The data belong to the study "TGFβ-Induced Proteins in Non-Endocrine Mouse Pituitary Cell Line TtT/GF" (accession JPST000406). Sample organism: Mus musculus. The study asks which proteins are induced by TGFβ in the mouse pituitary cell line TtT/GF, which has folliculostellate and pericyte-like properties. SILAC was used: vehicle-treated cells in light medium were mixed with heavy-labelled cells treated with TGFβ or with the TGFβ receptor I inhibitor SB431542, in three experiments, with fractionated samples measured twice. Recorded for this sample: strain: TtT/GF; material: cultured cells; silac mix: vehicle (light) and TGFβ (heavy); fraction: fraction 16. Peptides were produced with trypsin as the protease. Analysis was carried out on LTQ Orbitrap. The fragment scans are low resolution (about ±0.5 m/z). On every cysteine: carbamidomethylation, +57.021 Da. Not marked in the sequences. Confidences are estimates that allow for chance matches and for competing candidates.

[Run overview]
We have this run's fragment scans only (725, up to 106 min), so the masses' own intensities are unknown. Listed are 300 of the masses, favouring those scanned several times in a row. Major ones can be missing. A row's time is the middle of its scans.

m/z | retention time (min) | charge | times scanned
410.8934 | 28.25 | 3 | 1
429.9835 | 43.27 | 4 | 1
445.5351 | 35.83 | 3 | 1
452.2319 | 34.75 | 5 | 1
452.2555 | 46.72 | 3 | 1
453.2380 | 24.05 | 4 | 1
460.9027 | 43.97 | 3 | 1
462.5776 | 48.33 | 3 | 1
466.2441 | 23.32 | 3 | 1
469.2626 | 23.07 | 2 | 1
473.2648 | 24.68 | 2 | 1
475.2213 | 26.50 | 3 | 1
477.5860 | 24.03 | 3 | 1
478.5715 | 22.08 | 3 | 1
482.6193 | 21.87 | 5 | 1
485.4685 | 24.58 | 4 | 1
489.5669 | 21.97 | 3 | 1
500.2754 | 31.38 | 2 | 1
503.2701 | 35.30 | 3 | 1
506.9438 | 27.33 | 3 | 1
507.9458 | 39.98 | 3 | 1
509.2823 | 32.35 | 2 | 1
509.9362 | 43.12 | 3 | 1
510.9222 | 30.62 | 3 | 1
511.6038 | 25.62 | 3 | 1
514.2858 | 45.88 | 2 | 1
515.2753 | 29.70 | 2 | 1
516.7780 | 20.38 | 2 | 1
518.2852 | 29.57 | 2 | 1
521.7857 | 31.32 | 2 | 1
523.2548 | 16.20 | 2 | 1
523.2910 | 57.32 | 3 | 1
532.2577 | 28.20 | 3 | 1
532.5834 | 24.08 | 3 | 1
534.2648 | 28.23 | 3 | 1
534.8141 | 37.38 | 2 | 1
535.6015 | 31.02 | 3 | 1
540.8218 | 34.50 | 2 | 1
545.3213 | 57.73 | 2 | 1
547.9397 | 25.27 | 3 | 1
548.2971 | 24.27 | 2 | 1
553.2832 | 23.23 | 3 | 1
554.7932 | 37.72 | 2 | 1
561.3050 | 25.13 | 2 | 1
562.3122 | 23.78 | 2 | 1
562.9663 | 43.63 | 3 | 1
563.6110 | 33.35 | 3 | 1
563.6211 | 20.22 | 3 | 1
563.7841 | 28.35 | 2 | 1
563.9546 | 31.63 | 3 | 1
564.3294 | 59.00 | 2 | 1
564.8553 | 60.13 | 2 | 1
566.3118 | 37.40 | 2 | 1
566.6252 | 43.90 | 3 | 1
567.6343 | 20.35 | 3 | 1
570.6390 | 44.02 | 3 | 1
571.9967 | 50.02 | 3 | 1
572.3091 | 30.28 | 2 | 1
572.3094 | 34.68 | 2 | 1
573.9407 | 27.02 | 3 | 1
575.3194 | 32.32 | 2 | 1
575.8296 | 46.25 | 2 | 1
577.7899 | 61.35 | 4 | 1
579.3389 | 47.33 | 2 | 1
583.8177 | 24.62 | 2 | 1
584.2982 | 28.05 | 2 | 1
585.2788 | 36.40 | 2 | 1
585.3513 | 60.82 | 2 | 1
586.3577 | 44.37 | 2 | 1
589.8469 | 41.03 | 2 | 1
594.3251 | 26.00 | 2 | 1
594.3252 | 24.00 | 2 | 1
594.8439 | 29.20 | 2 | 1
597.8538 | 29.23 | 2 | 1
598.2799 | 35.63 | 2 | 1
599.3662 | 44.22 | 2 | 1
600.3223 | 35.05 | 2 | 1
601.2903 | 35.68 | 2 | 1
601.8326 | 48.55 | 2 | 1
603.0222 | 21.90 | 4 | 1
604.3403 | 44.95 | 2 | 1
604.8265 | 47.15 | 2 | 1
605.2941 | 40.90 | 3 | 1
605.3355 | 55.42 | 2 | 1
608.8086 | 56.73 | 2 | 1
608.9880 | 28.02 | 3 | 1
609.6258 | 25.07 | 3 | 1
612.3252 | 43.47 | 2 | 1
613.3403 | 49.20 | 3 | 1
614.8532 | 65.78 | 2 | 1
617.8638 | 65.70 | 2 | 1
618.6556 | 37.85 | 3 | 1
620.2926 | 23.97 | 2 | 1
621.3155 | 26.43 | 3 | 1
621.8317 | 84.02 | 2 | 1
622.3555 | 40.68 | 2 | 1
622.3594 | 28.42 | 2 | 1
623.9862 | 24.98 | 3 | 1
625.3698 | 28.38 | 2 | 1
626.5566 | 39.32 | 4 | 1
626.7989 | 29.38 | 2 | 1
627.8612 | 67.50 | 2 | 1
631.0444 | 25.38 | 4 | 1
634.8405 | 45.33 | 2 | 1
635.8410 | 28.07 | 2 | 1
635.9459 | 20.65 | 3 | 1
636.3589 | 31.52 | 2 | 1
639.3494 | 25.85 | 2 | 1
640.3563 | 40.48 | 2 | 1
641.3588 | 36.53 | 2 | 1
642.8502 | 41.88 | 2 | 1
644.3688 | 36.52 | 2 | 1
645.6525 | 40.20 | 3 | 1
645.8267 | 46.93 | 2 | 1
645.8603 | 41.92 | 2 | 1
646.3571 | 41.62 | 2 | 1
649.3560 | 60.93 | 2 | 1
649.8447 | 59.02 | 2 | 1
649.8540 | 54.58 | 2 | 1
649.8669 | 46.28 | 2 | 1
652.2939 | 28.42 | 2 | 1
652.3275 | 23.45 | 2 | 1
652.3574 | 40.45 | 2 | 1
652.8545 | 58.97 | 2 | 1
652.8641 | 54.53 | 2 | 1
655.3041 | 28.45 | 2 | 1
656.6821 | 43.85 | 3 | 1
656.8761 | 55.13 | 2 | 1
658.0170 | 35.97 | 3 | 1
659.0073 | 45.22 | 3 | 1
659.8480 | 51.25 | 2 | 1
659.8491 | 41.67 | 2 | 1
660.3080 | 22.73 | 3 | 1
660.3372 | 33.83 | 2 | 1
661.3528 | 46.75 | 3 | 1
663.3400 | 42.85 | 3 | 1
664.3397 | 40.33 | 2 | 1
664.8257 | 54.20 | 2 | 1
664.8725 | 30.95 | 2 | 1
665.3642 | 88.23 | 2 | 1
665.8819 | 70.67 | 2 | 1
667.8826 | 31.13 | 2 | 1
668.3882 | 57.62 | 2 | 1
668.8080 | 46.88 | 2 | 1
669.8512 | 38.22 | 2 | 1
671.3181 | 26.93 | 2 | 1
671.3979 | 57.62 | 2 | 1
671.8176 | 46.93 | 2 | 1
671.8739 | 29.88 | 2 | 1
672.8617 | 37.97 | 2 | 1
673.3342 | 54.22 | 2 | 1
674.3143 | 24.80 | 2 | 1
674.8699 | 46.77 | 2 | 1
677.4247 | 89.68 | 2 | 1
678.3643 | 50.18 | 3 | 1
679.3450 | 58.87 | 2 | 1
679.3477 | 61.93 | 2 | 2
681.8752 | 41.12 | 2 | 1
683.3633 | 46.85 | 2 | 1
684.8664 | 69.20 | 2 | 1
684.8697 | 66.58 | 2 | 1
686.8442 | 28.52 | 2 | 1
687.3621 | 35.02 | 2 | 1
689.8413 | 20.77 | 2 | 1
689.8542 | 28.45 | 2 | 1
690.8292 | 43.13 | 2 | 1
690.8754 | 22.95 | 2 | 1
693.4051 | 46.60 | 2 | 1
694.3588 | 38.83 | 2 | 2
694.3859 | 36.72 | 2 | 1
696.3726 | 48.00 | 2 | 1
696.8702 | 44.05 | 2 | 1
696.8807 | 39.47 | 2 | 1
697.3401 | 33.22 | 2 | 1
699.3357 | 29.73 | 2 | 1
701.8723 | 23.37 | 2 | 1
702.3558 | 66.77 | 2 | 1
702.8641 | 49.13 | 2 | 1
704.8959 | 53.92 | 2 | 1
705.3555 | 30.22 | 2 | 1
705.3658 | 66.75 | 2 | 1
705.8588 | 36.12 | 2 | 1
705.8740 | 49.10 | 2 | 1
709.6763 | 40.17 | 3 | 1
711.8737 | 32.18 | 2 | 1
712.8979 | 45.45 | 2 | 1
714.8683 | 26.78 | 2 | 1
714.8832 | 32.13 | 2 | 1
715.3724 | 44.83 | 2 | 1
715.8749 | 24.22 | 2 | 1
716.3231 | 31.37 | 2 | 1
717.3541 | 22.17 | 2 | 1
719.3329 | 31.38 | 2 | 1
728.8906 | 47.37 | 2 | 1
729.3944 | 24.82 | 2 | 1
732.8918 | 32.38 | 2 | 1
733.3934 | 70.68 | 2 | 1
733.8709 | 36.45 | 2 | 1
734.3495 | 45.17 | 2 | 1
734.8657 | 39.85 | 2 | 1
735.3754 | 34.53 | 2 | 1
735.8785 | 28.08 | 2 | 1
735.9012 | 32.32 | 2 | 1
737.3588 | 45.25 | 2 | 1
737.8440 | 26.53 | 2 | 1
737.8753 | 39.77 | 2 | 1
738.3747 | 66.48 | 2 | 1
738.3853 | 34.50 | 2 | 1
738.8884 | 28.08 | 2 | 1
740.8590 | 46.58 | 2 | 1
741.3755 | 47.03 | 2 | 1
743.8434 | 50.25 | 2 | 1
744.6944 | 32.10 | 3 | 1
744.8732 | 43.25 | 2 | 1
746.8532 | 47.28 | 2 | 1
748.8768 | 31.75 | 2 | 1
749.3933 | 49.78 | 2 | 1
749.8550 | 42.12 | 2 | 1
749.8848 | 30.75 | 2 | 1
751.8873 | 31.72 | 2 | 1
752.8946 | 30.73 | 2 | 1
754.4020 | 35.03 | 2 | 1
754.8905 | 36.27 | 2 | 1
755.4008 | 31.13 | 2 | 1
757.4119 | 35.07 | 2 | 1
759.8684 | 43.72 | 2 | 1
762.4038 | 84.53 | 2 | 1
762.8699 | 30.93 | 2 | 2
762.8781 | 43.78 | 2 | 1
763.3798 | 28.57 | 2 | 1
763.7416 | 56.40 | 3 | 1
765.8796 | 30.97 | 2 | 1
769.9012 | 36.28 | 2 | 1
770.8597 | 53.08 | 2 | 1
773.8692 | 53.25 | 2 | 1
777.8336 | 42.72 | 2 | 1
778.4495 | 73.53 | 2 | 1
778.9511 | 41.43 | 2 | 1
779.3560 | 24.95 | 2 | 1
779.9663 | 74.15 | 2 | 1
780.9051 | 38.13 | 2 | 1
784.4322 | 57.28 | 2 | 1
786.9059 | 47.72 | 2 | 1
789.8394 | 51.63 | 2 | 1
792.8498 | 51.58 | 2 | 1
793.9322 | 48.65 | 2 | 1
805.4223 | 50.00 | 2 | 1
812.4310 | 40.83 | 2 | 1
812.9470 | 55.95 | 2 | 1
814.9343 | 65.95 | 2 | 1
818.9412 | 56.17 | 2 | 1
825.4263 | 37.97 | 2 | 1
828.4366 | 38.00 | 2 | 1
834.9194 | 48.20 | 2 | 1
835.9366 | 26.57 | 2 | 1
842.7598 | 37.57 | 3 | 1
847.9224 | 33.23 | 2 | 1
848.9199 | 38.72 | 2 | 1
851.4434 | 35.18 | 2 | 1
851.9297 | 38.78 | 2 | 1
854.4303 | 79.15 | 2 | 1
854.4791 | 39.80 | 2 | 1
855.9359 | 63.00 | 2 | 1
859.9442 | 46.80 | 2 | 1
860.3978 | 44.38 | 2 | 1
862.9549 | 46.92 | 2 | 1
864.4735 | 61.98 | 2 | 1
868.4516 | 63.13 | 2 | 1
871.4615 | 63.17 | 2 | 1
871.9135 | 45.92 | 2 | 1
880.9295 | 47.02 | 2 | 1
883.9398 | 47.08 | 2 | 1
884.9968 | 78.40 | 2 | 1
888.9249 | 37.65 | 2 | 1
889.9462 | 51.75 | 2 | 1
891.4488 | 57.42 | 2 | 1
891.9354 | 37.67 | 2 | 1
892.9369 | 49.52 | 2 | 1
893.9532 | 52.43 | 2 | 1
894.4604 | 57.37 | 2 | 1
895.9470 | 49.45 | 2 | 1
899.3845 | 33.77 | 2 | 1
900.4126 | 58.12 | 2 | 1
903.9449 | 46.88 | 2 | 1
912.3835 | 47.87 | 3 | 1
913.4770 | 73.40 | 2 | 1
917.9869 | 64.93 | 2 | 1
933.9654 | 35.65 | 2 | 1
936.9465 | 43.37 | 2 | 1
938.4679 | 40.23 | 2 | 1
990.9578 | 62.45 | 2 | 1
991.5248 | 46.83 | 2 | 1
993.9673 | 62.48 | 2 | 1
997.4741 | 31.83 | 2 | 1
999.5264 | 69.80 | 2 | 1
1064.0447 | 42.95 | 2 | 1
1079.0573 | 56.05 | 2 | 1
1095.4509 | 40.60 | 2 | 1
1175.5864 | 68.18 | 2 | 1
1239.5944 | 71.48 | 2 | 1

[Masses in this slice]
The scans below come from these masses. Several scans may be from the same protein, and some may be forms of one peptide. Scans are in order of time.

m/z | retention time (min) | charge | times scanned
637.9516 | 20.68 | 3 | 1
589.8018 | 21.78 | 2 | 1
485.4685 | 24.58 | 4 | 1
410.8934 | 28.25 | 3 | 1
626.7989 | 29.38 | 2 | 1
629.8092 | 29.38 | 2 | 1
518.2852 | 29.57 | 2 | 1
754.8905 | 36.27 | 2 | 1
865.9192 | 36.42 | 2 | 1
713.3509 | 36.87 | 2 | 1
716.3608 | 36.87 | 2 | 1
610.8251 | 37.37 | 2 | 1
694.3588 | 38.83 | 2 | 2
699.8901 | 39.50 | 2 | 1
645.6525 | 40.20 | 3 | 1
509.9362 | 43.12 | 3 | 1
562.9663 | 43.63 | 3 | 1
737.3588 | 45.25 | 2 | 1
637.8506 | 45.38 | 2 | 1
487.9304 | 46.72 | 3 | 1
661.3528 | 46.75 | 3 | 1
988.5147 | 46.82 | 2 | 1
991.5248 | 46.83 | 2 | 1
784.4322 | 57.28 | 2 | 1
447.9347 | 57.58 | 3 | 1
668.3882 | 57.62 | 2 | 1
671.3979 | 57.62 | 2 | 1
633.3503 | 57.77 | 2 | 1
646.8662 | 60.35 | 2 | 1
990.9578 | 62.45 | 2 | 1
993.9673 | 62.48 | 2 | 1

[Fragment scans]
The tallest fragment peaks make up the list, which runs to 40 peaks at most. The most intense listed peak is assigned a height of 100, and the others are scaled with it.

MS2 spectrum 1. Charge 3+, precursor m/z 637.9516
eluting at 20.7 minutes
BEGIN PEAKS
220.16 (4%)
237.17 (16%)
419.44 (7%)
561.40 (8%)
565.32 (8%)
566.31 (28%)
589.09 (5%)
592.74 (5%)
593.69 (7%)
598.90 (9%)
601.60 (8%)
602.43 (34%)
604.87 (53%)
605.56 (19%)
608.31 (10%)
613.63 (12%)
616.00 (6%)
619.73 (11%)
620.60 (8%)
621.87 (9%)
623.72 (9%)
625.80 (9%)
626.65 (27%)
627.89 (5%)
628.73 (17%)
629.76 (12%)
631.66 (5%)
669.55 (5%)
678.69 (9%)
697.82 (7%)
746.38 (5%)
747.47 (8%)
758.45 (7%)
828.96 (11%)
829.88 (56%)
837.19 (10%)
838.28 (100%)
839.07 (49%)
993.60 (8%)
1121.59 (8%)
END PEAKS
ID: VHCCPHGASCDLVHTR[Label:13C(6)] (confidence 99%)
From: Progranulin (Grn, P28798)
Peak identities: 237.17: b2, 419.44: y3, 561.40: y10^2, 604.87: y15^3, 669.55: y12-18^2, 678.69: y12^2, 697.82: b12^2, 746.38: y6, 747.47: b13^2, 758.45: y13^2, 838.28: y14^2, 993.60: y8, 1121.59: y10

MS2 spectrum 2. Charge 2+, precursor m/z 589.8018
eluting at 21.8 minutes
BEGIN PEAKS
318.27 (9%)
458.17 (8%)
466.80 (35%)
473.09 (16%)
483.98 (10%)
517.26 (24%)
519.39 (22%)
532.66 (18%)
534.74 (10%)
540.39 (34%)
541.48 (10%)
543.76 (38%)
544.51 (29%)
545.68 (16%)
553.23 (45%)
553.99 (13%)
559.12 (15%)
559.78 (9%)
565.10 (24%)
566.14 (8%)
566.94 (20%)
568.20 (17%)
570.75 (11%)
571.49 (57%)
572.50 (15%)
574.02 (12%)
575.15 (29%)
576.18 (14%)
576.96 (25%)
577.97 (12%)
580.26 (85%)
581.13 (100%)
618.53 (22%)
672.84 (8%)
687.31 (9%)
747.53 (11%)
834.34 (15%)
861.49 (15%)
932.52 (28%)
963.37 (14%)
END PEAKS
ID: VFANEVNSHR[Label:13C(6)] (confidence 99%)
From: Dystonin (Dst, Q91ZU6)
Peak identities: 318.27: y2 or b3, 466.80: y8^2, 519.39: y4, 540.39: y9^2, 581.13: p-18^2, 618.53: y5, 747.53: y6, 861.49: y7 or b8, 932.52: y8

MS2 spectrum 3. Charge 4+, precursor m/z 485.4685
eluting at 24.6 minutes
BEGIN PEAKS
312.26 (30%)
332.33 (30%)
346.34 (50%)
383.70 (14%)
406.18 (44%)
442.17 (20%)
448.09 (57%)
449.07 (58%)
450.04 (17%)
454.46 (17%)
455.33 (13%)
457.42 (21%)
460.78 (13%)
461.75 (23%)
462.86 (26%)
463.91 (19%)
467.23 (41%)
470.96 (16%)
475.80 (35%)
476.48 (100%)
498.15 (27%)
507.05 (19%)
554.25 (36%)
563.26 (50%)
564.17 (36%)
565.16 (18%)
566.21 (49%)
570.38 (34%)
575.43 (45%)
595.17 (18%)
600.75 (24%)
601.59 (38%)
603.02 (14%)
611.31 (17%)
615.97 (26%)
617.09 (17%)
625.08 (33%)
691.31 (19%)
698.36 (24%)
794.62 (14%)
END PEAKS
ID: HDVMAHVHTFGHCCPK[Label:13C(6)] (confidence 98%)
From: Adenylosuccinate lyase (Adsl, P54822)
Peak identities: 346.34: b6^2, 462.86: y11^3, 507.05: y8^2, 554.25: b5, 563.26: y14^3, 570.38: y4, 575.43: y9^2, 601.59: y15^3, 625.08: y10^2, 691.31: b6, 794.62: y13^2

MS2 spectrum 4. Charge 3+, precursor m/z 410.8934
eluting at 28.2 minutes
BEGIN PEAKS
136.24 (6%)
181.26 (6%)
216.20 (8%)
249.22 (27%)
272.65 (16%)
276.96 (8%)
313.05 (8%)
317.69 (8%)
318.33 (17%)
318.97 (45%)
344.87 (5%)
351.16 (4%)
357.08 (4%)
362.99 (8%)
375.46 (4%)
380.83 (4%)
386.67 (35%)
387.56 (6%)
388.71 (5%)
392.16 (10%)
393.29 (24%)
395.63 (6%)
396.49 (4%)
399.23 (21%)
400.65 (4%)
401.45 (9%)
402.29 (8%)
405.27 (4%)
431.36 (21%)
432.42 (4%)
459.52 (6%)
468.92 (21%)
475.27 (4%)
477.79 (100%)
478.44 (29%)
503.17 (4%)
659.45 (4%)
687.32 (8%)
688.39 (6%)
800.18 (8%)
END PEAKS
ID: YIHSADIIHR[Label:13C(6)] (confidence 99%)
From: Mitogen-activated protein kinase 14 (Mapk14, P47811)
Peak identities: 181.26: y1, 216.20: y3^2, 249.22: a2, 272.65: y4^2, 276.96: b2, 318.33: y2, 318.97: y8^3, 392.16: b7-18^2 or b7-17^2, 431.36: y3, 432.42: y3 M+1, 468.92: y8-18^2, 477.79: y8^2, 659.45: y5, 687.32: b6

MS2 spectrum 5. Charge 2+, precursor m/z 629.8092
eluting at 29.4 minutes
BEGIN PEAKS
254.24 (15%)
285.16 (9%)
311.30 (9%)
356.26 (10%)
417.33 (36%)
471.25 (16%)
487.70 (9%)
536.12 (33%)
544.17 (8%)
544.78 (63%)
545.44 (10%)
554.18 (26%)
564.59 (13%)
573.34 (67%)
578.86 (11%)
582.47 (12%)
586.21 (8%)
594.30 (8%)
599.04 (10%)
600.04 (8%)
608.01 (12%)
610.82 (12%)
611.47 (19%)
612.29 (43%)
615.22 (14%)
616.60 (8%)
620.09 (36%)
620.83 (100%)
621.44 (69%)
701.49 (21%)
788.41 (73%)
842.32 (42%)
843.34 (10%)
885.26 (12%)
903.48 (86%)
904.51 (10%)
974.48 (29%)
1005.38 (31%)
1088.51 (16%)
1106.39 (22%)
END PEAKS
ID: LGNADSFHYTK[Label:13C(6)] (confidence 99%)
From: Unconventional myosin-Va (Myo5a, Q99104)
Peak identities: 254.24: y2, 285.16: b3, 356.26: b4, 417.33: y3, 471.25: b5, 487.70: y8^2, 544.78: y9^2, 554.18: y4, 573.34: y10^2, 620.83: p-18^2, 701.49: y5, 788.41: y6, 842.32: b8, 843.34: b8 M+1, 903.48: y7, 904.51: y7 M+1, 974.48: y8, 1005.38: b9, 1088.51: y9 or b10-18, 1106.39: b10

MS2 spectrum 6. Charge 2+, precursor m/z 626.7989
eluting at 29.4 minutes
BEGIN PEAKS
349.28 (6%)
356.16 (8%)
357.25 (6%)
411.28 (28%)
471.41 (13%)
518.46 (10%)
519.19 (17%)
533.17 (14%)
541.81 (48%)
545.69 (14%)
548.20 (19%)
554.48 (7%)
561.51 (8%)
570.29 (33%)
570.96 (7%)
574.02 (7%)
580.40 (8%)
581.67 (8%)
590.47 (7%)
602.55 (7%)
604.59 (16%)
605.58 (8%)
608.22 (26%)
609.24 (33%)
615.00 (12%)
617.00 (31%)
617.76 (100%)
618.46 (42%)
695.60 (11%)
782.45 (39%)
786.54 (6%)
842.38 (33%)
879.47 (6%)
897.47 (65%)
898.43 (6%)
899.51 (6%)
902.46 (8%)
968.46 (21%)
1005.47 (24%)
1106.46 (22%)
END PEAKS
Against scan 5, the neutral mass is about 6.02 Da lighter. Shared peaks include that scan's b4, b8, b9 and b10. Moved by the same mass: scan 5's y3 to 411.28, y4 to 548.20, y6 to 782.45, y7 to 897.47, y8 to 968.46.
ID: LGNADSFHYTK (confidence 99%)
From: Unconventional myosin-Va (Myo5a, Q99104)
Peak identities: 356.16: b4, 411.28: y3, 541.81: y9^2, 548.20: y4, 561.51: y10-18^2, 570.29: y10^2, 617.76: p-18^2, 782.45: y6, 842.38: b8, 879.47: y7-18, 897.47: y7, 898.43: y7 M+1, 968.46: y8, 1005.47: b9, 1106.46: b10

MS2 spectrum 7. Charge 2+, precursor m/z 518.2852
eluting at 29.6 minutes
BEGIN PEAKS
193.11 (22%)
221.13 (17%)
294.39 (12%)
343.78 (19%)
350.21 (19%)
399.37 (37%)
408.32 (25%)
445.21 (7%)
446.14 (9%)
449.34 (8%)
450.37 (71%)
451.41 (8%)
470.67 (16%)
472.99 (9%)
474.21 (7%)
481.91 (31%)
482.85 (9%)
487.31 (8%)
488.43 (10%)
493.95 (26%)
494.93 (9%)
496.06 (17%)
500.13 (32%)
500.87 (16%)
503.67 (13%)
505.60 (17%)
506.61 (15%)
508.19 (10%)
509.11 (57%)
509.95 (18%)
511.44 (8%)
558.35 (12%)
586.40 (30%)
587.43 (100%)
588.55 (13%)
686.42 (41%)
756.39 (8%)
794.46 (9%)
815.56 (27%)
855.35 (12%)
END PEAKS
ID: GYEVHGIVR[Label:13C(6)] (confidence 99%)
From: GDP-mannose 4,6 dehydratase (Gmds, Q8K0C9)
Peak identities: 193.11: a2, 221.13: b2, 294.39: y5^2, 343.78: y6^2, 350.21: b3, 408.32: y7^2, 449.34: b4, 450.37: y4, 451.41: y4 M+1, 509.11: p-18^2, 558.35: a5, 586.40: b5, 587.43: y5, 588.55: y5 M+1, 686.42: y6, 756.39: b7, 815.56: y7, 855.35: b8

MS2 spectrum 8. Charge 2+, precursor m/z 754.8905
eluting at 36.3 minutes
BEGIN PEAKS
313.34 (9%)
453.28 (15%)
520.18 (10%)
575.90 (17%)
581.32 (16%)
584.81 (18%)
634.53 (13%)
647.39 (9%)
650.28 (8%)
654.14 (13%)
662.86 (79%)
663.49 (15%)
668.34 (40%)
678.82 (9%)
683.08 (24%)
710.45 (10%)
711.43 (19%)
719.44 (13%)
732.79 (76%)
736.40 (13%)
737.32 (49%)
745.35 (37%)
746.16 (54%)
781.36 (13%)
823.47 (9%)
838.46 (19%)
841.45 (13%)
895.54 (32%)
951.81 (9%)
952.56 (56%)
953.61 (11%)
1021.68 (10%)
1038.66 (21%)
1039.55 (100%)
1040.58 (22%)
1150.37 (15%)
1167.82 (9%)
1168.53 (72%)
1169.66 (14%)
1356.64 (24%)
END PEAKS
ID: ALGVESGGGLSQYHK[Label:13C(6)] (confidence 99%)
From: [F-actin]-monooxygenase MICAL1 (Mical1, Q8VDP3)
Peak identities: 453.28: y3, 520.18: y10^2, 575.90: y11-18^2, 581.32: y4, 584.81: y11^2, 634.53: y12^2, 650.28: y5-18, 662.86: y13^2, 668.34: y5, 678.82: b14^2, 710.45: b9-18 or y14-18^2, 719.44: y14^2, 746.16: p-18^2, 781.36: y6, 823.47: b10-18, 838.46: y7, 841.45: b10, 895.54: y8, 952.56: y9, 953.61: y9 M+1, 1039.55: y10, 1040.58: y10 M+1, 1168.53: y11, 1169.66: y11 M+1, 1356.64: b14

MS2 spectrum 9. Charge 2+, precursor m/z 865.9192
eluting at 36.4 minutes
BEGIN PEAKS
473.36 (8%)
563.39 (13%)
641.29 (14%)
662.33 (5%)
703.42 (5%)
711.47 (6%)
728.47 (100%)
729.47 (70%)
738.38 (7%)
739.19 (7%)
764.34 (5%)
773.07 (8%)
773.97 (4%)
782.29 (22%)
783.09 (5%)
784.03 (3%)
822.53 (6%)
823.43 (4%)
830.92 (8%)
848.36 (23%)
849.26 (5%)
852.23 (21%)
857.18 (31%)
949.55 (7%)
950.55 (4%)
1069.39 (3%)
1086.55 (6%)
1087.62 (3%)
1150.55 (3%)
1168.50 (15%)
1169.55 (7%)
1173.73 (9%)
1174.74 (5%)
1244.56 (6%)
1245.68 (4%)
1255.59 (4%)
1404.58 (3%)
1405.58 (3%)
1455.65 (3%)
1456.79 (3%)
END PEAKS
ID: APSACASHSSLVSSIEK (confidence 99%)
From: Pleckstrin homology-like domain family B member 1 (Phldb1, Q6PDH0)
Peak identities: 563.39: y5, 662.33: y6, 728.47: b15^2, 738.38: y14^2, 764.34: b8-18, 773.07: y15-18^2, 782.29: b8, 857.18: p-18^2, 949.55: y9, 950.55: y9 M+1, 1069.39: b11, 1086.55: y10, 1087.62: y10 M+1, 1150.55: b12-18, 1168.50: b12, 1169.55: b12 M+1, 1173.73: y11, 1174.74: y11 M+1, 1244.56: y12, 1245.68: y12 M+1, 1255.59: b13, 1404.58: y13, 1405.58: y13 M+1, 1455.65: b15, 1456.79: b15 M+1

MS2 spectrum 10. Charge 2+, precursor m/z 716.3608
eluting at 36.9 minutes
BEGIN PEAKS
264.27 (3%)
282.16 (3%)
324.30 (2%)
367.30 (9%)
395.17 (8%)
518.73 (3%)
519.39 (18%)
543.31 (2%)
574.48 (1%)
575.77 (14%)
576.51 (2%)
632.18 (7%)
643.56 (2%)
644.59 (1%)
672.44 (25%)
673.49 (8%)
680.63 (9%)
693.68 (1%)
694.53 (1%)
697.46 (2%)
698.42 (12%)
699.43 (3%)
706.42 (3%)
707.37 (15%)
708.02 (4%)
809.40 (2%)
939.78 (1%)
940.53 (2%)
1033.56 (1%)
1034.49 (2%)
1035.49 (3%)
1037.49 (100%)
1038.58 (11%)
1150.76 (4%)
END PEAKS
ID: APLIPMEHCTTR[Label:13C(6)] (confidence 99%)
From: SPARC (Sparc, P07214)
Peak identities: 367.30: a4, 395.17: b4, 519.39: y8^2, 543.31: y4, 575.77: y9^2 or b10^2, 680.63: y5 or y11^2, 707.37: p-18^2, 809.40: y6, 1037.49: y8, 1038.58: y8 M+1

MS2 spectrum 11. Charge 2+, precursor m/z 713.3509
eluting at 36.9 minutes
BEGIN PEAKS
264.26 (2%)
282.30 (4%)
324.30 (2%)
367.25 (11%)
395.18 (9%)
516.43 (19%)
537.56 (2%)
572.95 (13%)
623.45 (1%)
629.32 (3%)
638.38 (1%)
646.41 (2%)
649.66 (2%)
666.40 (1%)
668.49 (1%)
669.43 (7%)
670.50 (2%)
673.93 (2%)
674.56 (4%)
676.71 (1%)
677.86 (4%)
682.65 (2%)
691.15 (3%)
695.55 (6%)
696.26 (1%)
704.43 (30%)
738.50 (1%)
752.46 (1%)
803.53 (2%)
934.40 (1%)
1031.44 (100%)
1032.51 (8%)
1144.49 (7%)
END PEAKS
Against scan 10, this peptide measures about 6.02 Da lighter. The peaks in common include scan 10's b4. Moved by the same mass, divided by the ion's charge: scan 10's y6 to 803.53, y8 to 1031.44, y8^2 to 516.43.
ID: APLIPMEHCTTR (confidence 99%)
From: SPARC (Sparc, P07214)
Peak identities: 264.26: b3-18, 282.30: b3, 367.25: a4, 395.18: b4, 516.43: y8^2, 572.95: y9^2, 623.45: b6, 629.32: y10^2, 674.56: y5, 677.86: y11^2, 704.43: p-18^2, 752.46: b7, 803.53: y6, 1031.44: y8, 1032.51: y8 M+1, 1144.49: y9

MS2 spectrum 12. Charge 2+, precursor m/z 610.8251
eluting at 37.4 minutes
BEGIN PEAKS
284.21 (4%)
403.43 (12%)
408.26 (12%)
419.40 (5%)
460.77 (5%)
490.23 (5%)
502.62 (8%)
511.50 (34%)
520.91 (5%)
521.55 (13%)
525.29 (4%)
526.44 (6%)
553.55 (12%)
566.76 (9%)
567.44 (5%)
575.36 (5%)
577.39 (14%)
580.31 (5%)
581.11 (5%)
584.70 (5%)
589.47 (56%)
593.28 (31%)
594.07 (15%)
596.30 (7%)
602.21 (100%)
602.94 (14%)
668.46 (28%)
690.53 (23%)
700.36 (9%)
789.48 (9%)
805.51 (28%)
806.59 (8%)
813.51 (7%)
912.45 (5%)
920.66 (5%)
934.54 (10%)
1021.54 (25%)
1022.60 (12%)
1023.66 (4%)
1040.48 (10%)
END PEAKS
ID: AQSEHFINLR[Label:13C(6)] (confidence 99%)
From: Calpain-1 catalytic subunit (Capn1, O35350)
Peak identities: 403.43: y6^2, 408.26: y3, 511.50: y8^2, 520.91: b9^2, 521.55: y4, 525.29: a5, 575.36: y9^2, 602.21: p-18^2, 668.46: y5, 700.36: b6, 805.51: y6, 806.59: y6 M+1, 813.51: b7, 934.54: y7, 1021.54: y8, 1022.60: y8 M+1, 1040.48: b9

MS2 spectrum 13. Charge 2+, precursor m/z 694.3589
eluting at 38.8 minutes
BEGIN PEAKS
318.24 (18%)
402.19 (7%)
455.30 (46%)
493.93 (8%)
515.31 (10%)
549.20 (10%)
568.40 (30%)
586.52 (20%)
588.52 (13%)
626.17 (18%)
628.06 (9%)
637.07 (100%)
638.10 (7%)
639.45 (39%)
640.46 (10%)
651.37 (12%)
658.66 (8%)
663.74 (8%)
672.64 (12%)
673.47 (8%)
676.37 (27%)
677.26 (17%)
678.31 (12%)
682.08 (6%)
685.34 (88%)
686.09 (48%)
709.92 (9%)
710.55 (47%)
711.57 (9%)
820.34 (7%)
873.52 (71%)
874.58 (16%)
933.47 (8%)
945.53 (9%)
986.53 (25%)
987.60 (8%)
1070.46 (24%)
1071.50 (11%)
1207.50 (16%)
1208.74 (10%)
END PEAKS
ID: DTGQLYAALHHR[Label:13C(6)] (confidence 99%)
From: Ran-binding protein 3 (Ranbp3, Q9CT10)
Peak identities: 318.24: y2, 402.19: b4, 455.30: y3, 493.93: y8^2, 515.31: b5, 568.40: y4, 586.52: y10^2, 628.06: y11-18^2, 637.07: y11^2, 639.45: y5, 640.46: y5 M+1, 685.34: p-18^2, 710.55: y6, 711.57: y6 M+1, 820.34: b8, 873.52: y7, 874.58: y7 M+1, 933.47: b9, 986.53: y8, 987.60: y8 M+1, 1070.46: b10, 1071.50: b10 M+1, 1207.50: b11

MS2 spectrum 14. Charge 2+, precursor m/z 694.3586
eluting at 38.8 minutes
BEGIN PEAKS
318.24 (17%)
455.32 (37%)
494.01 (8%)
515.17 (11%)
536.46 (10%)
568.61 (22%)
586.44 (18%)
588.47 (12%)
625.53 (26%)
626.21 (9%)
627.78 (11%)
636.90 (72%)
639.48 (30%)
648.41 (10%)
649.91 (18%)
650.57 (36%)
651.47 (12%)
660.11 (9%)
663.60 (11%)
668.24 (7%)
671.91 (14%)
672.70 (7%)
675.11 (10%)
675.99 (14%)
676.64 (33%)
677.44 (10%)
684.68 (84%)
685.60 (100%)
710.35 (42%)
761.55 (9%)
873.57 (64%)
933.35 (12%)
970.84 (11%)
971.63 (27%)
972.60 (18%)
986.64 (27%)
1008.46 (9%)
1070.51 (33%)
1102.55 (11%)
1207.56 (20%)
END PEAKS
Same precursor as scan 13 and at about the same time. Shared peaks include that scan's y4, y5, y6, y7, y8, y8^2, y10^2 and y11^2.
ID: DTGQLYAALHHR[Label:13C(6)] (confidence 99%)
From: Ran-binding protein 3 (Ranbp3, Q9CT10)
Peak identities: 318.24: y2, 455.32: y3, 494.01: y8^2, 515.17: b5, 568.61: y4, 586.44: y10^2, 636.90: y11^2, 639.48: y5, 685.60: p-18^2, 710.35: y6, 873.57: y7, 933.35: b9, 986.64: y8, 1070.51: b10, 1207.56: b11

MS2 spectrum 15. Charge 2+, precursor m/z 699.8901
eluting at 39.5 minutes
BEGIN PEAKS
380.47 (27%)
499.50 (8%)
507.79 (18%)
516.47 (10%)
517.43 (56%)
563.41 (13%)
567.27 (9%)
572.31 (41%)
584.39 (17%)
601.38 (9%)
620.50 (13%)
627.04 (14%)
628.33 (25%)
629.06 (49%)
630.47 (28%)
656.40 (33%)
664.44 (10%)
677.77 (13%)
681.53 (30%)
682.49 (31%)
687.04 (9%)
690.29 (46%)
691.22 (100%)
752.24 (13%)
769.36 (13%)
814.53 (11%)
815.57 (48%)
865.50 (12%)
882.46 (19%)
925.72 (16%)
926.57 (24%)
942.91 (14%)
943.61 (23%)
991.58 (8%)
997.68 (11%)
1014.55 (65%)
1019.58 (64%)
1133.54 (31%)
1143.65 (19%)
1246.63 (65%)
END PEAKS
ID: AALEAQNALHNIK[Label:13C(6)] (confidence 99%)
From: CUGBP Elav-like family member 2 (Celf2, Q9Z0H4)
Peak identities: 380.47: y3, 507.79: y9^2, 517.43: y4, 563.41: y10-18^2, 567.27: b6-17 or b11^2, 572.31: y10^2, 584.39: b6, 629.06: y11^2, 630.47: y5, 664.44: y12^2, 691.22: p-18^2, 769.36: b8, 815.57: y7, 865.50: b9-17, 882.46: b9, 926.57: y8-17, 943.61: y8, 991.58: a10, 997.68: y9-17, 1014.55: y9, 1019.58: b10, 1133.54: b11, 1143.65: y10, 1246.63: b12

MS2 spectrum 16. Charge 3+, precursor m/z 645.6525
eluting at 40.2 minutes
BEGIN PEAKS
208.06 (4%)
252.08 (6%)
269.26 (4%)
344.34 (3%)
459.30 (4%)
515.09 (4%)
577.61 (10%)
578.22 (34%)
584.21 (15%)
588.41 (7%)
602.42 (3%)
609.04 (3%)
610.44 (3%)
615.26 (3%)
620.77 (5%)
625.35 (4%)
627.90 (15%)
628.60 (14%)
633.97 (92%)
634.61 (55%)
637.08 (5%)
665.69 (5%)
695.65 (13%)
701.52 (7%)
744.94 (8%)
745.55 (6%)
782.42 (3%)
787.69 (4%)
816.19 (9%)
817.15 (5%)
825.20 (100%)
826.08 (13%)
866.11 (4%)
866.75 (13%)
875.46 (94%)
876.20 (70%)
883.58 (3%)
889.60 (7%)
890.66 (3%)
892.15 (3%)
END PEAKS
ID: GQTCVVHYTGMLEDGK[Label:13C(6)]K[Label:13C(6)] (confidence 99%)
From: Peptidyl-prolyl cis-trans isomerase FKBP1A (Fkbp1a, P26883)
Peak identities: 344.34: y3, 459.30: y4, 577.61: y10^2, 584.21: y15^3, 588.41: y5, 695.65: y12^2, 701.52: y6, 744.94: y13^2, 782.42: b7, 816.19: b15-18^2 or y14-18^2, 825.20: y14^2 or b15^2, 866.75: y15-18^2, 875.46: y15^2, 889.60: y8, 890.66: y8 M+1, 892.15: b16^2

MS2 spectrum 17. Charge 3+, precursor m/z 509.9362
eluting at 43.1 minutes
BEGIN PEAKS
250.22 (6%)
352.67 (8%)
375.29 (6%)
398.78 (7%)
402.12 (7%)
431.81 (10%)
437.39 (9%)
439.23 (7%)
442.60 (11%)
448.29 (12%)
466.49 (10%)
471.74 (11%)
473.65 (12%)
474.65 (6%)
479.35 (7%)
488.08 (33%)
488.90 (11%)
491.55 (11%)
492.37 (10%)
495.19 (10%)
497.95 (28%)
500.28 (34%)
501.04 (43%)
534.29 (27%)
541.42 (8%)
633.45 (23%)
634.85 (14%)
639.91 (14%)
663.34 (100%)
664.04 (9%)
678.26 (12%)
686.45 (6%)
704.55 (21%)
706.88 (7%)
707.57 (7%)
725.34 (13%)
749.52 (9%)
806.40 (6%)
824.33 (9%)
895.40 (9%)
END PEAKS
ID: DSGGSHALVAVFHPK[Label:13C(6)] (confidence 99%)
From: Cd155 (Pvr, Q91WP1)
Peak identities: 250.22: y2, 352.67: y6^2, 402.12: y7^2, 439.23: b10-18^2, 448.29: b10^2, 471.74: y14^3, 497.95: b11^2, 534.29: y4, 633.45: y5, 634.85: y12^2, 639.91: b13^2, 663.34: y13^2, 686.45: y6-18, 704.55: y6, 706.88: y14^2, 725.34: b8, 806.40: b9-18, 824.33: b9, 895.40: b10

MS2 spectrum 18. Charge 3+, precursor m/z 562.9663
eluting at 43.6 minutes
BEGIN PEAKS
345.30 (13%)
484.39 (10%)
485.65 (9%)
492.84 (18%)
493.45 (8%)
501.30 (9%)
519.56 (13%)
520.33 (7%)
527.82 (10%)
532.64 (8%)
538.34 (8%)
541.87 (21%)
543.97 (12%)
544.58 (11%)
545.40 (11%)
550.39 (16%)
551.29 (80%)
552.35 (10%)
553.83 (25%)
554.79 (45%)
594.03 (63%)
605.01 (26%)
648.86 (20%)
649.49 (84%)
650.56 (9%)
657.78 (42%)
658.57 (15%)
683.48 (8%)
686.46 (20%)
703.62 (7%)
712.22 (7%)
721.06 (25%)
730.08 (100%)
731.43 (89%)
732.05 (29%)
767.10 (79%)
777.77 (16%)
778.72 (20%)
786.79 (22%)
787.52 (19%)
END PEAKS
ID: GPAFQSDVVHPASLQK[Label:13C(6)] (confidence 99%)
From: Autophagy-related protein 2 homolog B (Atg2b, Q80XK6)
Peak identities: 492.84: y9^2, 501.30: b5, 550.39: y10^2, 594.03: y11^2, 649.49: y6, 650.56: y6 M+1, 657.78: y12^2, 731.43: y13^2, 767.10: y14^2

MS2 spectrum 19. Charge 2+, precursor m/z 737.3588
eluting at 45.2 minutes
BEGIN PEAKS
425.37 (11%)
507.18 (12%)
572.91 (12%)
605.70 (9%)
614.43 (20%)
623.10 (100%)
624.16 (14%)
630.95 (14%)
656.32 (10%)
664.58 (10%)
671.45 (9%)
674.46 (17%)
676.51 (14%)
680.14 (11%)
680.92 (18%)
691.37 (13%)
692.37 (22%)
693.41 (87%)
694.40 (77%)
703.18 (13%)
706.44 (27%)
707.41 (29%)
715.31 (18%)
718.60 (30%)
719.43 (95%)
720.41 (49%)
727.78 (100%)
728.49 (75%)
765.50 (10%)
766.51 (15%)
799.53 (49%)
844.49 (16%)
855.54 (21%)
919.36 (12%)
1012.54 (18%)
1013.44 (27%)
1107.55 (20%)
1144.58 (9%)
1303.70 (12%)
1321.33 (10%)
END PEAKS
ID: IDTMGTYHGMTLK[Label:13C(6)] (confidence 99%)
From: Parafibromin (Cdc73, Q8JZM7)
Peak identities: 572.91: y10^2, 623.10: y11^2, 674.46: y6-18, 680.92: y12^2, 692.37: y6, 728.49: p-18^2, 855.54: y7, 919.36: b8, 1013.44: y9, 1107.55: b10, 1144.58: y10, 1303.70: b12-18

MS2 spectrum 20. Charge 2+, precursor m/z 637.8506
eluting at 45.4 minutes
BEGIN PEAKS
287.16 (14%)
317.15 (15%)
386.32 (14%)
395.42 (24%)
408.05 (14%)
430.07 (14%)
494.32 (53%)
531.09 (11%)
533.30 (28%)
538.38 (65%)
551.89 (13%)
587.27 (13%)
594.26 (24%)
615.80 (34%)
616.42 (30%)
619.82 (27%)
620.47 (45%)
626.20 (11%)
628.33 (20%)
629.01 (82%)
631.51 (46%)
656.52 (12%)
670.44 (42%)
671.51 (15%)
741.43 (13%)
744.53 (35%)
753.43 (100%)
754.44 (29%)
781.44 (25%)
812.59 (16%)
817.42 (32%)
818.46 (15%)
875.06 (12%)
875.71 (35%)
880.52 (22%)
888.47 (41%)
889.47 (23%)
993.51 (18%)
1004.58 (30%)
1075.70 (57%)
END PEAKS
ID: AQAEMLHVLTR[Label:13C(6)] (confidence 99%)
From: Sphingomyelin phosphodiesterase 2 (Smpd2, O70572)
Peak identities: 395.42: y3, 494.32: y4, 538.38: y9^2, 616.42: a6, 629.01: p-18^2, 631.51: y5, 744.53: y6, 781.44: b7, 875.71: y7, 880.52: b8, 993.51: b9, 1004.58: y8, 1075.70: y9

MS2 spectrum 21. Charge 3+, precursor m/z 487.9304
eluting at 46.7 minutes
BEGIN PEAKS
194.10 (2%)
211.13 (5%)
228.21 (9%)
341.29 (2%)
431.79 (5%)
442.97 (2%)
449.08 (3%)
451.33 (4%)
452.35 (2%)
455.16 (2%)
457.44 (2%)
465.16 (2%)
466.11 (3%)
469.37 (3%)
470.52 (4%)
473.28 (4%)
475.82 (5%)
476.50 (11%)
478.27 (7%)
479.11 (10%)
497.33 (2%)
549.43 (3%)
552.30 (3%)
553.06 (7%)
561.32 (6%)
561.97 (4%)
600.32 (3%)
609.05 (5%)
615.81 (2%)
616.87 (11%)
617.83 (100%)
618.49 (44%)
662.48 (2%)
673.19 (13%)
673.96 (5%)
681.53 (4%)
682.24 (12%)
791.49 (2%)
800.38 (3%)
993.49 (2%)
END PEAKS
ID: VQLQMAELATSHK[Label:13C(6)] (confidence 99%)
From: Rab GTPase-binding effector protein 2 (Rabep2, Q91WG2)
Peak identities: 211.13: b2-17, 228.21: b2, 341.29: b3, 431.79: y8^2, 451.33: b4-18, 469.37: b4, 478.27: y4, 549.43: y5, 561.32: y10^2, 600.32: b5, 617.83: y11^2, 662.48: y6, 673.19: y12-18^2, 682.24: y12^2, 791.49: y7, 800.38: b7, 993.49: y9

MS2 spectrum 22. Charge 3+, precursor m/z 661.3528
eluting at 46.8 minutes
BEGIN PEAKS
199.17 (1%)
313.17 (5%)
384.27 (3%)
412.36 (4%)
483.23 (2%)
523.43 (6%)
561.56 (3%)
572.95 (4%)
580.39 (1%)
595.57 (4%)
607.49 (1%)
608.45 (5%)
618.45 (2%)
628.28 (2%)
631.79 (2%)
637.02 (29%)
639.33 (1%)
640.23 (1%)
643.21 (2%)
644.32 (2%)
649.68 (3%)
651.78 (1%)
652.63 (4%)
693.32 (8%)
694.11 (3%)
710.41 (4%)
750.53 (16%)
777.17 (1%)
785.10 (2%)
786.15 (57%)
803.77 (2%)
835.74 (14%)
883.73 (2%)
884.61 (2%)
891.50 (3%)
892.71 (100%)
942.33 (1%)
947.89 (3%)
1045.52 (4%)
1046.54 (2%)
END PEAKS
ID: VVNVANLGAVPSSQDNVHR[Label:13C(6)] (confidence 99%)
From: AP-3 complex subunit beta-1 (Ap3b1, Q9Z1T1)
Peak identities: 313.17: b3, 412.36: b4, 483.23: b5, 523.43: y9^2, 561.56: b12^2, 572.95: y10^2, 608.45: y11^2, 637.02: y12^2, 710.41: b7, 750.53: y14^2, 786.15: y15^2, 835.74: y16^2, 892.71: y17^2, 1045.52: y9, 1046.54: y9 M+1

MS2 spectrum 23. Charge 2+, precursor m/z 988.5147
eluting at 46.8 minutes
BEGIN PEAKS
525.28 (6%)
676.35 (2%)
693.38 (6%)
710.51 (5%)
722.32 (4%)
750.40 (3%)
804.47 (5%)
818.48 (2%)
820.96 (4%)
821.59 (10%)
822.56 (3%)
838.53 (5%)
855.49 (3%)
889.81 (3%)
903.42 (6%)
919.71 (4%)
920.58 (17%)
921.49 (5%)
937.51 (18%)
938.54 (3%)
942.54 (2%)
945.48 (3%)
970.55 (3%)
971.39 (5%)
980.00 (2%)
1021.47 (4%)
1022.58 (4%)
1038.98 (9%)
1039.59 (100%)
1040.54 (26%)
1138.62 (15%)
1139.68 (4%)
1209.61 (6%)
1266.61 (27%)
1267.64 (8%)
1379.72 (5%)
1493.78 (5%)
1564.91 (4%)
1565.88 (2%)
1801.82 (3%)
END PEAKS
ID: VVNVANLGAVPSSQDNVHR (confidence 99%)
From: AP-3 complex subunit beta-1 (Ap3b1, Q9Z1T1)
Peak identities: 525.28: y4, 693.38: b7-17, 710.51: b7, 821.59: b9-17, 822.56: b9-17 M+1, 838.53: b9, 855.49: y7, 919.71: b10-18, 920.58: b10-17, 921.49: b10-17 M+1, 937.51: b10, 938.54: b10 M+1, 942.54: y8, 1021.47: y9-18, 1022.58: y9-17, 1039.59: y9, 1040.54: y9 M+1, 1138.62: y10, 1139.68: y10 M+1, 1209.61: y11, 1266.61: y12, 1267.64: y12 M+1, 1379.72: y13, 1493.78: y14, 1564.91: y15, 1801.82: b18

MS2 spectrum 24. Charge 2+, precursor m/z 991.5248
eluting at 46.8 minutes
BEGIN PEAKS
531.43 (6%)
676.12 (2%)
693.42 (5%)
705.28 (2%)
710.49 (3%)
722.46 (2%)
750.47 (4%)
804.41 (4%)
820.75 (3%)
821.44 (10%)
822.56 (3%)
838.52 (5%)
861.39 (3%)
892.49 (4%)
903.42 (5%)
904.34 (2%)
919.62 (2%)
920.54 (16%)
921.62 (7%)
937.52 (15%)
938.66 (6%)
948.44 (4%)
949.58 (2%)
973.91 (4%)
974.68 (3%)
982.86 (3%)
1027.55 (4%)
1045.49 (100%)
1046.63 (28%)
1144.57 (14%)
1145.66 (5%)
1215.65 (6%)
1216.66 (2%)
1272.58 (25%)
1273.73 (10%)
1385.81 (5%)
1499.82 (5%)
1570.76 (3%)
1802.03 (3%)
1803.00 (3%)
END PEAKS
Against scan 23, the neutral mass is about 6.02 Da heavier. Shared peaks include scan 23's b7, b9, b10 and b18. Moved by the same mass: that scan's y4 to 531.43, y7 to 861.39, y8 to 948.44, y9 to 1045.49, y10 to 1144.57.
ID: VVNVANLGAVPSSQDNVHR[Label:13C(6)] (confidence 99%)
From: AP-3 complex subunit beta-1 (Ap3b1, Q9Z1T1)
Peak identities: 531.43: y4, 693.42: b7-17, 710.49: b7, 750.47: b8-17, 821.44: b9-17, 822.56: b9-17 M+1, 838.52: b9, 861.39: y7, 919.62: b10-18, 920.54: b10-17, 921.62: b10-17 M+1, 937.52: b10, 938.66: b10 M+1, 948.44: y8, 949.58: y8 M+1, 1027.55: y9-18, 1045.49: y9, 1046.63: y9 M+1, 1144.57: y10, 1145.66: y10 M+1, 1215.65: y11, 1216.66: y11 M+1, 1272.58: y12, 1273.73: y12 M+1, 1385.81: y13, 1499.82: y14, 1570.76: y15, 1802.03: b18, 1803.00: b18 M+1

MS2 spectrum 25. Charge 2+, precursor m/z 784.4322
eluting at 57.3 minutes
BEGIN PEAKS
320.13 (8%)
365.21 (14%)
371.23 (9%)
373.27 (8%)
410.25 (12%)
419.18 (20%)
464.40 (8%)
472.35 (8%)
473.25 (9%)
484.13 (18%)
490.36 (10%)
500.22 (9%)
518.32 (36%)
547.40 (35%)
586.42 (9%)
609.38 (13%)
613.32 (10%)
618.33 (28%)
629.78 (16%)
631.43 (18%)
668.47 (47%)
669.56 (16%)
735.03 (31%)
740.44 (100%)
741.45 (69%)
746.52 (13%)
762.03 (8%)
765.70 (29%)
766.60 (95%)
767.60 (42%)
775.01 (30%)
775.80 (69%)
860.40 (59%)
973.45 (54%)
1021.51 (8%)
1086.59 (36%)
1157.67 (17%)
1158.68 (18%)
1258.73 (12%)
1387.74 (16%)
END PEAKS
ID: VPLTALLNQAHNDR[Label:13C(6)] (confidence 99%)
From: TRIO and F-actin-binding protein (Triobp, Q99KW3)
Peak identities: 410.25: y3, 464.40: b5-18, 547.40: y4, 618.33: y5, 629.78: y11^2, 735.03: y13^2, 746.52: y6, 775.80: p-18^2, 860.40: y7, 973.45: y8, 1021.51: b10, 1086.59: y9, 1157.67: y10, 1158.68: b11, 1258.73: y11, 1387.74: b13

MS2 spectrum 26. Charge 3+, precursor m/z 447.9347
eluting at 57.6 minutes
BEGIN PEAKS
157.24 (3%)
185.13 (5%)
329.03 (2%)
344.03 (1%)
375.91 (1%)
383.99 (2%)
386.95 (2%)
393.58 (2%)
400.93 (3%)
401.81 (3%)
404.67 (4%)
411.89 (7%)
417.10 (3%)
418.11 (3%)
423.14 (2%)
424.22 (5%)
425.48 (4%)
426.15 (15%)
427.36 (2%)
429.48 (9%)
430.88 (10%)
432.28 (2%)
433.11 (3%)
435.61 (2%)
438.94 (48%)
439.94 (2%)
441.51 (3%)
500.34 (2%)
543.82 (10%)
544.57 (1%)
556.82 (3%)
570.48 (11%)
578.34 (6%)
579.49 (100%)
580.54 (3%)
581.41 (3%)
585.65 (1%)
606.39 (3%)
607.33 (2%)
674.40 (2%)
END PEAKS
ID: ALASVLLQDHIR[Label:13C(6)] (confidence 99%)
From: Atlastin-3 (Atl3, Q91YH5)
Peak identities: 157.24: a2, 185.13: b2, 500.34: y8^2, 543.82: y9^2, 570.48: y10-18^2, 579.49: y10^2

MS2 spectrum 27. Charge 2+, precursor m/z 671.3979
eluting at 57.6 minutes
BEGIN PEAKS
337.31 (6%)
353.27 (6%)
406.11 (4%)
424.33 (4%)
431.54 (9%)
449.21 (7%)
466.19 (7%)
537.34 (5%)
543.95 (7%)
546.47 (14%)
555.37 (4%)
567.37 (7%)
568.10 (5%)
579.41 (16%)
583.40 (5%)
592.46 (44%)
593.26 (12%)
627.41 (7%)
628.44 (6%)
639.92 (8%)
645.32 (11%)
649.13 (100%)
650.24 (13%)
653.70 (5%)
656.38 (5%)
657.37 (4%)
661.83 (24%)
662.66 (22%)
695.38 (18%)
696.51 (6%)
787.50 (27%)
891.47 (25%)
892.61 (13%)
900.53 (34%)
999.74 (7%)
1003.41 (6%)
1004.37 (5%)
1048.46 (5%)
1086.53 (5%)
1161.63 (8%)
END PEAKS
ID: ALASVLLQDHIR[Label:13C(6)] (confidence 99%)
From: Atlastin-3 (Atl3, Q91YH5)
Peak identities: 424.33: b5-18, 431.54: y3, 537.34: b6-18, 543.95: y9^2, 546.47: y4, 555.37: b6, 579.41: y10^2, 656.38: y5-18, 787.50: y6, 900.53: y7, 999.74: y8, 1048.46: b10, 1086.53: y9, 1161.63: b11

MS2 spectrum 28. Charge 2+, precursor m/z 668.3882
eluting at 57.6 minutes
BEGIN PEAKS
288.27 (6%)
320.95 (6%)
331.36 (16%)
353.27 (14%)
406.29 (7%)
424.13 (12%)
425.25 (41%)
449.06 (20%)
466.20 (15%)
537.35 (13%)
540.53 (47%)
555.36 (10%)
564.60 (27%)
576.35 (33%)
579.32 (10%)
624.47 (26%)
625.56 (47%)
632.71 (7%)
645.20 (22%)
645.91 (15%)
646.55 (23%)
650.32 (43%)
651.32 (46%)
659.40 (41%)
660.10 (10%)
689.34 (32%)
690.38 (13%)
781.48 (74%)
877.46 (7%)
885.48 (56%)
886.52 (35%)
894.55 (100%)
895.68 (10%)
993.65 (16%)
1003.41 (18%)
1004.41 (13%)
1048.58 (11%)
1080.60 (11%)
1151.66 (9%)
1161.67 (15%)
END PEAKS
Relative to scan 27, the neutral mass is about 6.02 Da lighter. The peaks in common include scan 27's b6, b10 and b11. Shifted by that mass: scan 27's y3 to 425.25, y6 to 781.48, y7 to 894.55, y8 to 993.65, y9 to 1080.60.
ID: ALASVLLQDHIR (confidence 99%)
From: Atlastin-3 (Atl3, Q91YH5)
Peak identities: 288.27: y2, 425.25: y3, 537.35: b6-18, 555.36: b6, 576.35: y10^2, 632.71: y11^2, 651.32: y5-17, 659.40: p-18^2, 781.48: y6, 877.46: y7-17, 894.55: y7, 895.68: y7 M+1, 993.65: y8, 1048.58: b10, 1080.60: y9, 1151.66: y10, 1161.67: b11

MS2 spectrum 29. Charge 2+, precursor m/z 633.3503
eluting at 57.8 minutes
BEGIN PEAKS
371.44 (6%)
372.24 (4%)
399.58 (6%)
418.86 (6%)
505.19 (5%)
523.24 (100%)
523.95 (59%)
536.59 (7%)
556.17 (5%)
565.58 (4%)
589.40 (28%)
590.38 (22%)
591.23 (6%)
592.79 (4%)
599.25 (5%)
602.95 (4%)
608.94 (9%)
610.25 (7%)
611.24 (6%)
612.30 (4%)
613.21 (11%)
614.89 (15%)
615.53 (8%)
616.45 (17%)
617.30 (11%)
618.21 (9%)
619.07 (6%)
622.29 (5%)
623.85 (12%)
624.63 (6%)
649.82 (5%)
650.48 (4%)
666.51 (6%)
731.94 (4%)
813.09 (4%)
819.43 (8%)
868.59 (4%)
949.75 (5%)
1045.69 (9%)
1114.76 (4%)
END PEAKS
ID: GYPEVALHFVK[Label:13C(6)] (confidence 98%)
From: Coatomer subunit alpha (Copa, Q8CIE6)
Peak identities: 523.24: y9^2, 589.40: a6, 599.25: b6-18, 819.43: y7, 1045.69: y9

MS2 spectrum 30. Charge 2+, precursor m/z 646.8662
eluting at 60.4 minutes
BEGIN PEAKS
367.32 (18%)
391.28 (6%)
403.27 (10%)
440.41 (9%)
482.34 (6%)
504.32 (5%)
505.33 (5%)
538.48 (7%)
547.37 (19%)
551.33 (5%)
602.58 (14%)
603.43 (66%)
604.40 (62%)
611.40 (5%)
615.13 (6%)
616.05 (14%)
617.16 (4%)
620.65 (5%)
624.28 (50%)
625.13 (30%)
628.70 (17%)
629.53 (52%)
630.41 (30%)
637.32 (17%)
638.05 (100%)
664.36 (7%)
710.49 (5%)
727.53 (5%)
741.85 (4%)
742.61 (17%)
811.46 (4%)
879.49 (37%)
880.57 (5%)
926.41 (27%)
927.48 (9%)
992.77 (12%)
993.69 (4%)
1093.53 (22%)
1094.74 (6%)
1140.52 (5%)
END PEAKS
ID: AQTLHLFDTLK[Label:13C(6)] (confidence 99%)
From: Neuroblastoma amplified sequence (Nbas, E9Q411)
Peak identities: 367.32: y3, 440.41: y7^2, 482.34: y4, 538.48: y9-18^2, 547.37: y9^2, 551.33: b5, 602.58: y10-18^2, 629.53: y5, 638.05: p-18^2, 664.36: b6, 742.61: y6, 811.46: b7, 879.49: y7, 880.57: y7 M+1, 926.41: b8, 927.48: b8 M+1, 992.77: y8, 993.69: y8 M+1, 1093.53: y9, 1140.52: b10

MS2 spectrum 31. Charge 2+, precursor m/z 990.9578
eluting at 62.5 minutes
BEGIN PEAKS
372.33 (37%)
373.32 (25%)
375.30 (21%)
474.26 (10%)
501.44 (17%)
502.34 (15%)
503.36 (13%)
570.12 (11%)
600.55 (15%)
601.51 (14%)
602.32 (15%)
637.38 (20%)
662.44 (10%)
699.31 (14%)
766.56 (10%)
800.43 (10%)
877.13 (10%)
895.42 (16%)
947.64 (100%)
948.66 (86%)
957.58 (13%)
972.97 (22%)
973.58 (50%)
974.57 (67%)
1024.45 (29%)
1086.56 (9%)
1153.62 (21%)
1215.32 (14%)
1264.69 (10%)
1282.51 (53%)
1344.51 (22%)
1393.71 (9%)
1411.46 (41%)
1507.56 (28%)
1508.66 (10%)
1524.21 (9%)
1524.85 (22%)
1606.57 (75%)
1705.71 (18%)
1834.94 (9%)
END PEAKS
ID: VEEVLEEEEEEYVVEK (confidence 99%)
From: Chromobox protein homolog 1 (Cbx1, P83917)
Peak identities: 375.30: y3, 474.26: y4, 570.12: b5, 637.38: y5, 699.31: b6, 766.56: y6, 800.43: a7, 877.13: y14^2, 895.42: y7, 957.58: b8, 1024.45: y8, 1086.56: b9, 1153.62: y9, 1215.32: b10, 1282.51: y10, 1344.51: b11, 1411.46: y11, 1507.56: b12, 1508.66: b12 M+1, 1524.85: y12, 1606.57: b13, 1705.71: b14, 1834.94: b15

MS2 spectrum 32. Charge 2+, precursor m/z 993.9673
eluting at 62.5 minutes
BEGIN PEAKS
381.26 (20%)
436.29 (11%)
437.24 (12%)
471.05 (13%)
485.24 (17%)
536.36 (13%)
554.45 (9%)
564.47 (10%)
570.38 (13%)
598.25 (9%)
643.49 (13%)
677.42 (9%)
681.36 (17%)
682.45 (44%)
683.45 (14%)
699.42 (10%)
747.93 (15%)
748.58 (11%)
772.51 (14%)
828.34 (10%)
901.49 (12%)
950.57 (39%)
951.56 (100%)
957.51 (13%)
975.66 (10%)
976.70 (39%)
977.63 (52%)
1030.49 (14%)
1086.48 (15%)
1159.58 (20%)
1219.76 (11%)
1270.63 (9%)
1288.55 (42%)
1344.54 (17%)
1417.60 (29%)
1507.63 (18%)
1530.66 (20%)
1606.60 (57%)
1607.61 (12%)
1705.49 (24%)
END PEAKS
Compared with scan 31, this peptide measures about 6.02 Da heavier. The peaks in common include scan 31's b5, b6, b8, b9, b11, b12 and b13. Shifted by that mass: that scan's y3 to 381.26, y5 to 643.49, y6 to 772.51, y7 to 901.49, y8 to 1030.49.
ID: VEEVLEEEEEEYVVEK[Label:13C(6)] (confidence 99%)
From: Chromobox protein homolog 1 (Cbx1, P83917)
Peak identities: 381.26: y3, 570.38: b5, 643.49: y5, 681.36: b6-18, 699.42: b6, 772.51: y6, 828.34: b7, 901.49: y7, 957.51: b8, 1030.49: y8, 1086.48: b9, 1159.58: y9, 1270.63: y10-18, 1288.55: y10, 1344.54: b11, 1417.60: y11, 1507.63: b12, 1530.66: y12, 1606.60: b13, 1607.61: b13 M+1

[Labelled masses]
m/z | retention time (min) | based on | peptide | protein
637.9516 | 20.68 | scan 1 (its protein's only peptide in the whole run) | VHCCPHGASCDLVHTR[Label:13C(6)] | Grn (rests on one peptide)
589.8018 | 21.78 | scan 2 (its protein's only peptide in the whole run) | VFANEVNSHR[Label:13C(6)] | Dst (rests on one peptide)
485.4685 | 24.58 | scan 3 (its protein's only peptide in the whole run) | HDVMAHVHTFGHCCPK[Label:13C(6)] | Adsl (rests on one peptide)
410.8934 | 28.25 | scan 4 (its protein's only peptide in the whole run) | YIHSADIIHR[Label:13C(6)] | Mapk14 (rests on one peptide)
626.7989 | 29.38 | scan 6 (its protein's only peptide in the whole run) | LGNADSFHYTK | Myo5a (rests on one peptide)
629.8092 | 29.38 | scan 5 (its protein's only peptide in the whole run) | LGNADSFHYTK[Label:13C(6)] | Myo5a (rests on one peptide)
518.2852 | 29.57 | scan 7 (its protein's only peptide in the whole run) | GYEVHGIVR[Label:13C(6)] | Gmds (rests on one peptide)
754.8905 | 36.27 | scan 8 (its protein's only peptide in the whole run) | ALGVESGGGLSQYHK[Label:13C(6)] | Mical1 (rests on one peptide)
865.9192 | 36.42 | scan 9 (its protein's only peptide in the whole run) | APSACASHSSLVSSIEK | Phldb1 (rests on one peptide)
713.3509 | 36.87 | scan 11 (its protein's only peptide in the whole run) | APLIPMEHCTTR | Sparc (rests on one peptide)
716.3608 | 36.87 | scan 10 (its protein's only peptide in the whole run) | APLIPMEHCTTR[Label:13C(6)] | Sparc (rests on one peptide)
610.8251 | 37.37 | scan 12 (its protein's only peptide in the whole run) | AQSEHFINLR[Label:13C(6)] | Capn1 (rests on one peptide)
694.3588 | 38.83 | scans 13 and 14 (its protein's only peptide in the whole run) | DTGQLYAALHHR[Label:13C(6)] | Ranbp3 (rests on one peptide)
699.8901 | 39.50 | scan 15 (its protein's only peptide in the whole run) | AALEAQNALHNIK[Label:13C(6)] | Celf2 (rests on one peptide)
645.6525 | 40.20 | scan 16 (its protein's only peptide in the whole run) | GQTCVVHYTGMLEDGK[Label:13C(6)]K[Label:13C(6)] | Fkbp1a (rests on one peptide)
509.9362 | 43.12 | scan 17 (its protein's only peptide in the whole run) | DSGGSHALVAVFHPK[Label:13C(6)] | Pvr (rests on one peptide)
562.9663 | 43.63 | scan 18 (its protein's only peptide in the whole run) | GPAFQSDVVHPASLQK[Label:13C(6)] | Atg2b (rests on one peptide)
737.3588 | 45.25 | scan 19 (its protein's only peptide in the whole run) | IDTMGTYHGMTLK[Label:13C(6)] | Cdc73 (rests on one peptide)
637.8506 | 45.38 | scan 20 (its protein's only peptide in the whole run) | AQAEMLHVLTR[Label:13C(6)] | Smpd2 (rests on one peptide)
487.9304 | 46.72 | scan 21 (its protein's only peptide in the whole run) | VQLQMAELATSHK[Label:13C(6)] | Rabep2 (rests on one peptide)
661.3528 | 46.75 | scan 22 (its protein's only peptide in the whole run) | VVNVANLGAVPSSQDNVHR[Label:13C(6)] | Ap3b1 (rests on one peptide)
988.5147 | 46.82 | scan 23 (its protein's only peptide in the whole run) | VVNVANLGAVPSSQDNVHR | Ap3b1 (rests on one peptide)
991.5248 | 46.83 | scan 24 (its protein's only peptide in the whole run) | VVNVANLGAVPSSQDNVHR[Label:13C(6)] | Ap3b1 (rests on one peptide)
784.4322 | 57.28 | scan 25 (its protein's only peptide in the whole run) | VPLTALLNQAHNDR[Label:13C(6)] | Triobp (rests on one peptide)
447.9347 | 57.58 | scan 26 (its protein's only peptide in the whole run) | ALASVLLQDHIR[Label:13C(6)] | Atl3 (rests on one peptide)
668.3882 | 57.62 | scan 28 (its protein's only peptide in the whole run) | ALASVLLQDHIR | Atl3 (rests on one peptide)
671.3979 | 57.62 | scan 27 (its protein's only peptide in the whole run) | ALASVLLQDHIR[Label:13C(6)] | Atl3 (rests on one peptide)
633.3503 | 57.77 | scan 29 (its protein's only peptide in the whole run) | GYPEVALHFVK[Label:13C(6)] | Copa (rests on one peptide)
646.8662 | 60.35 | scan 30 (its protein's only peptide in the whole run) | AQTLHLFDTLK[Label:13C(6)] | Nbas (rests on one peptide)
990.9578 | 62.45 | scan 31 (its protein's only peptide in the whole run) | VEEVLEEEEEEYVVEK | Cbx1 (rests on one peptide)
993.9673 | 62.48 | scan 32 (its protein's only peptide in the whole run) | VEEVLEEEEEEYVVEK[Label:13C(6)] | Cbx1 (rests on one peptide)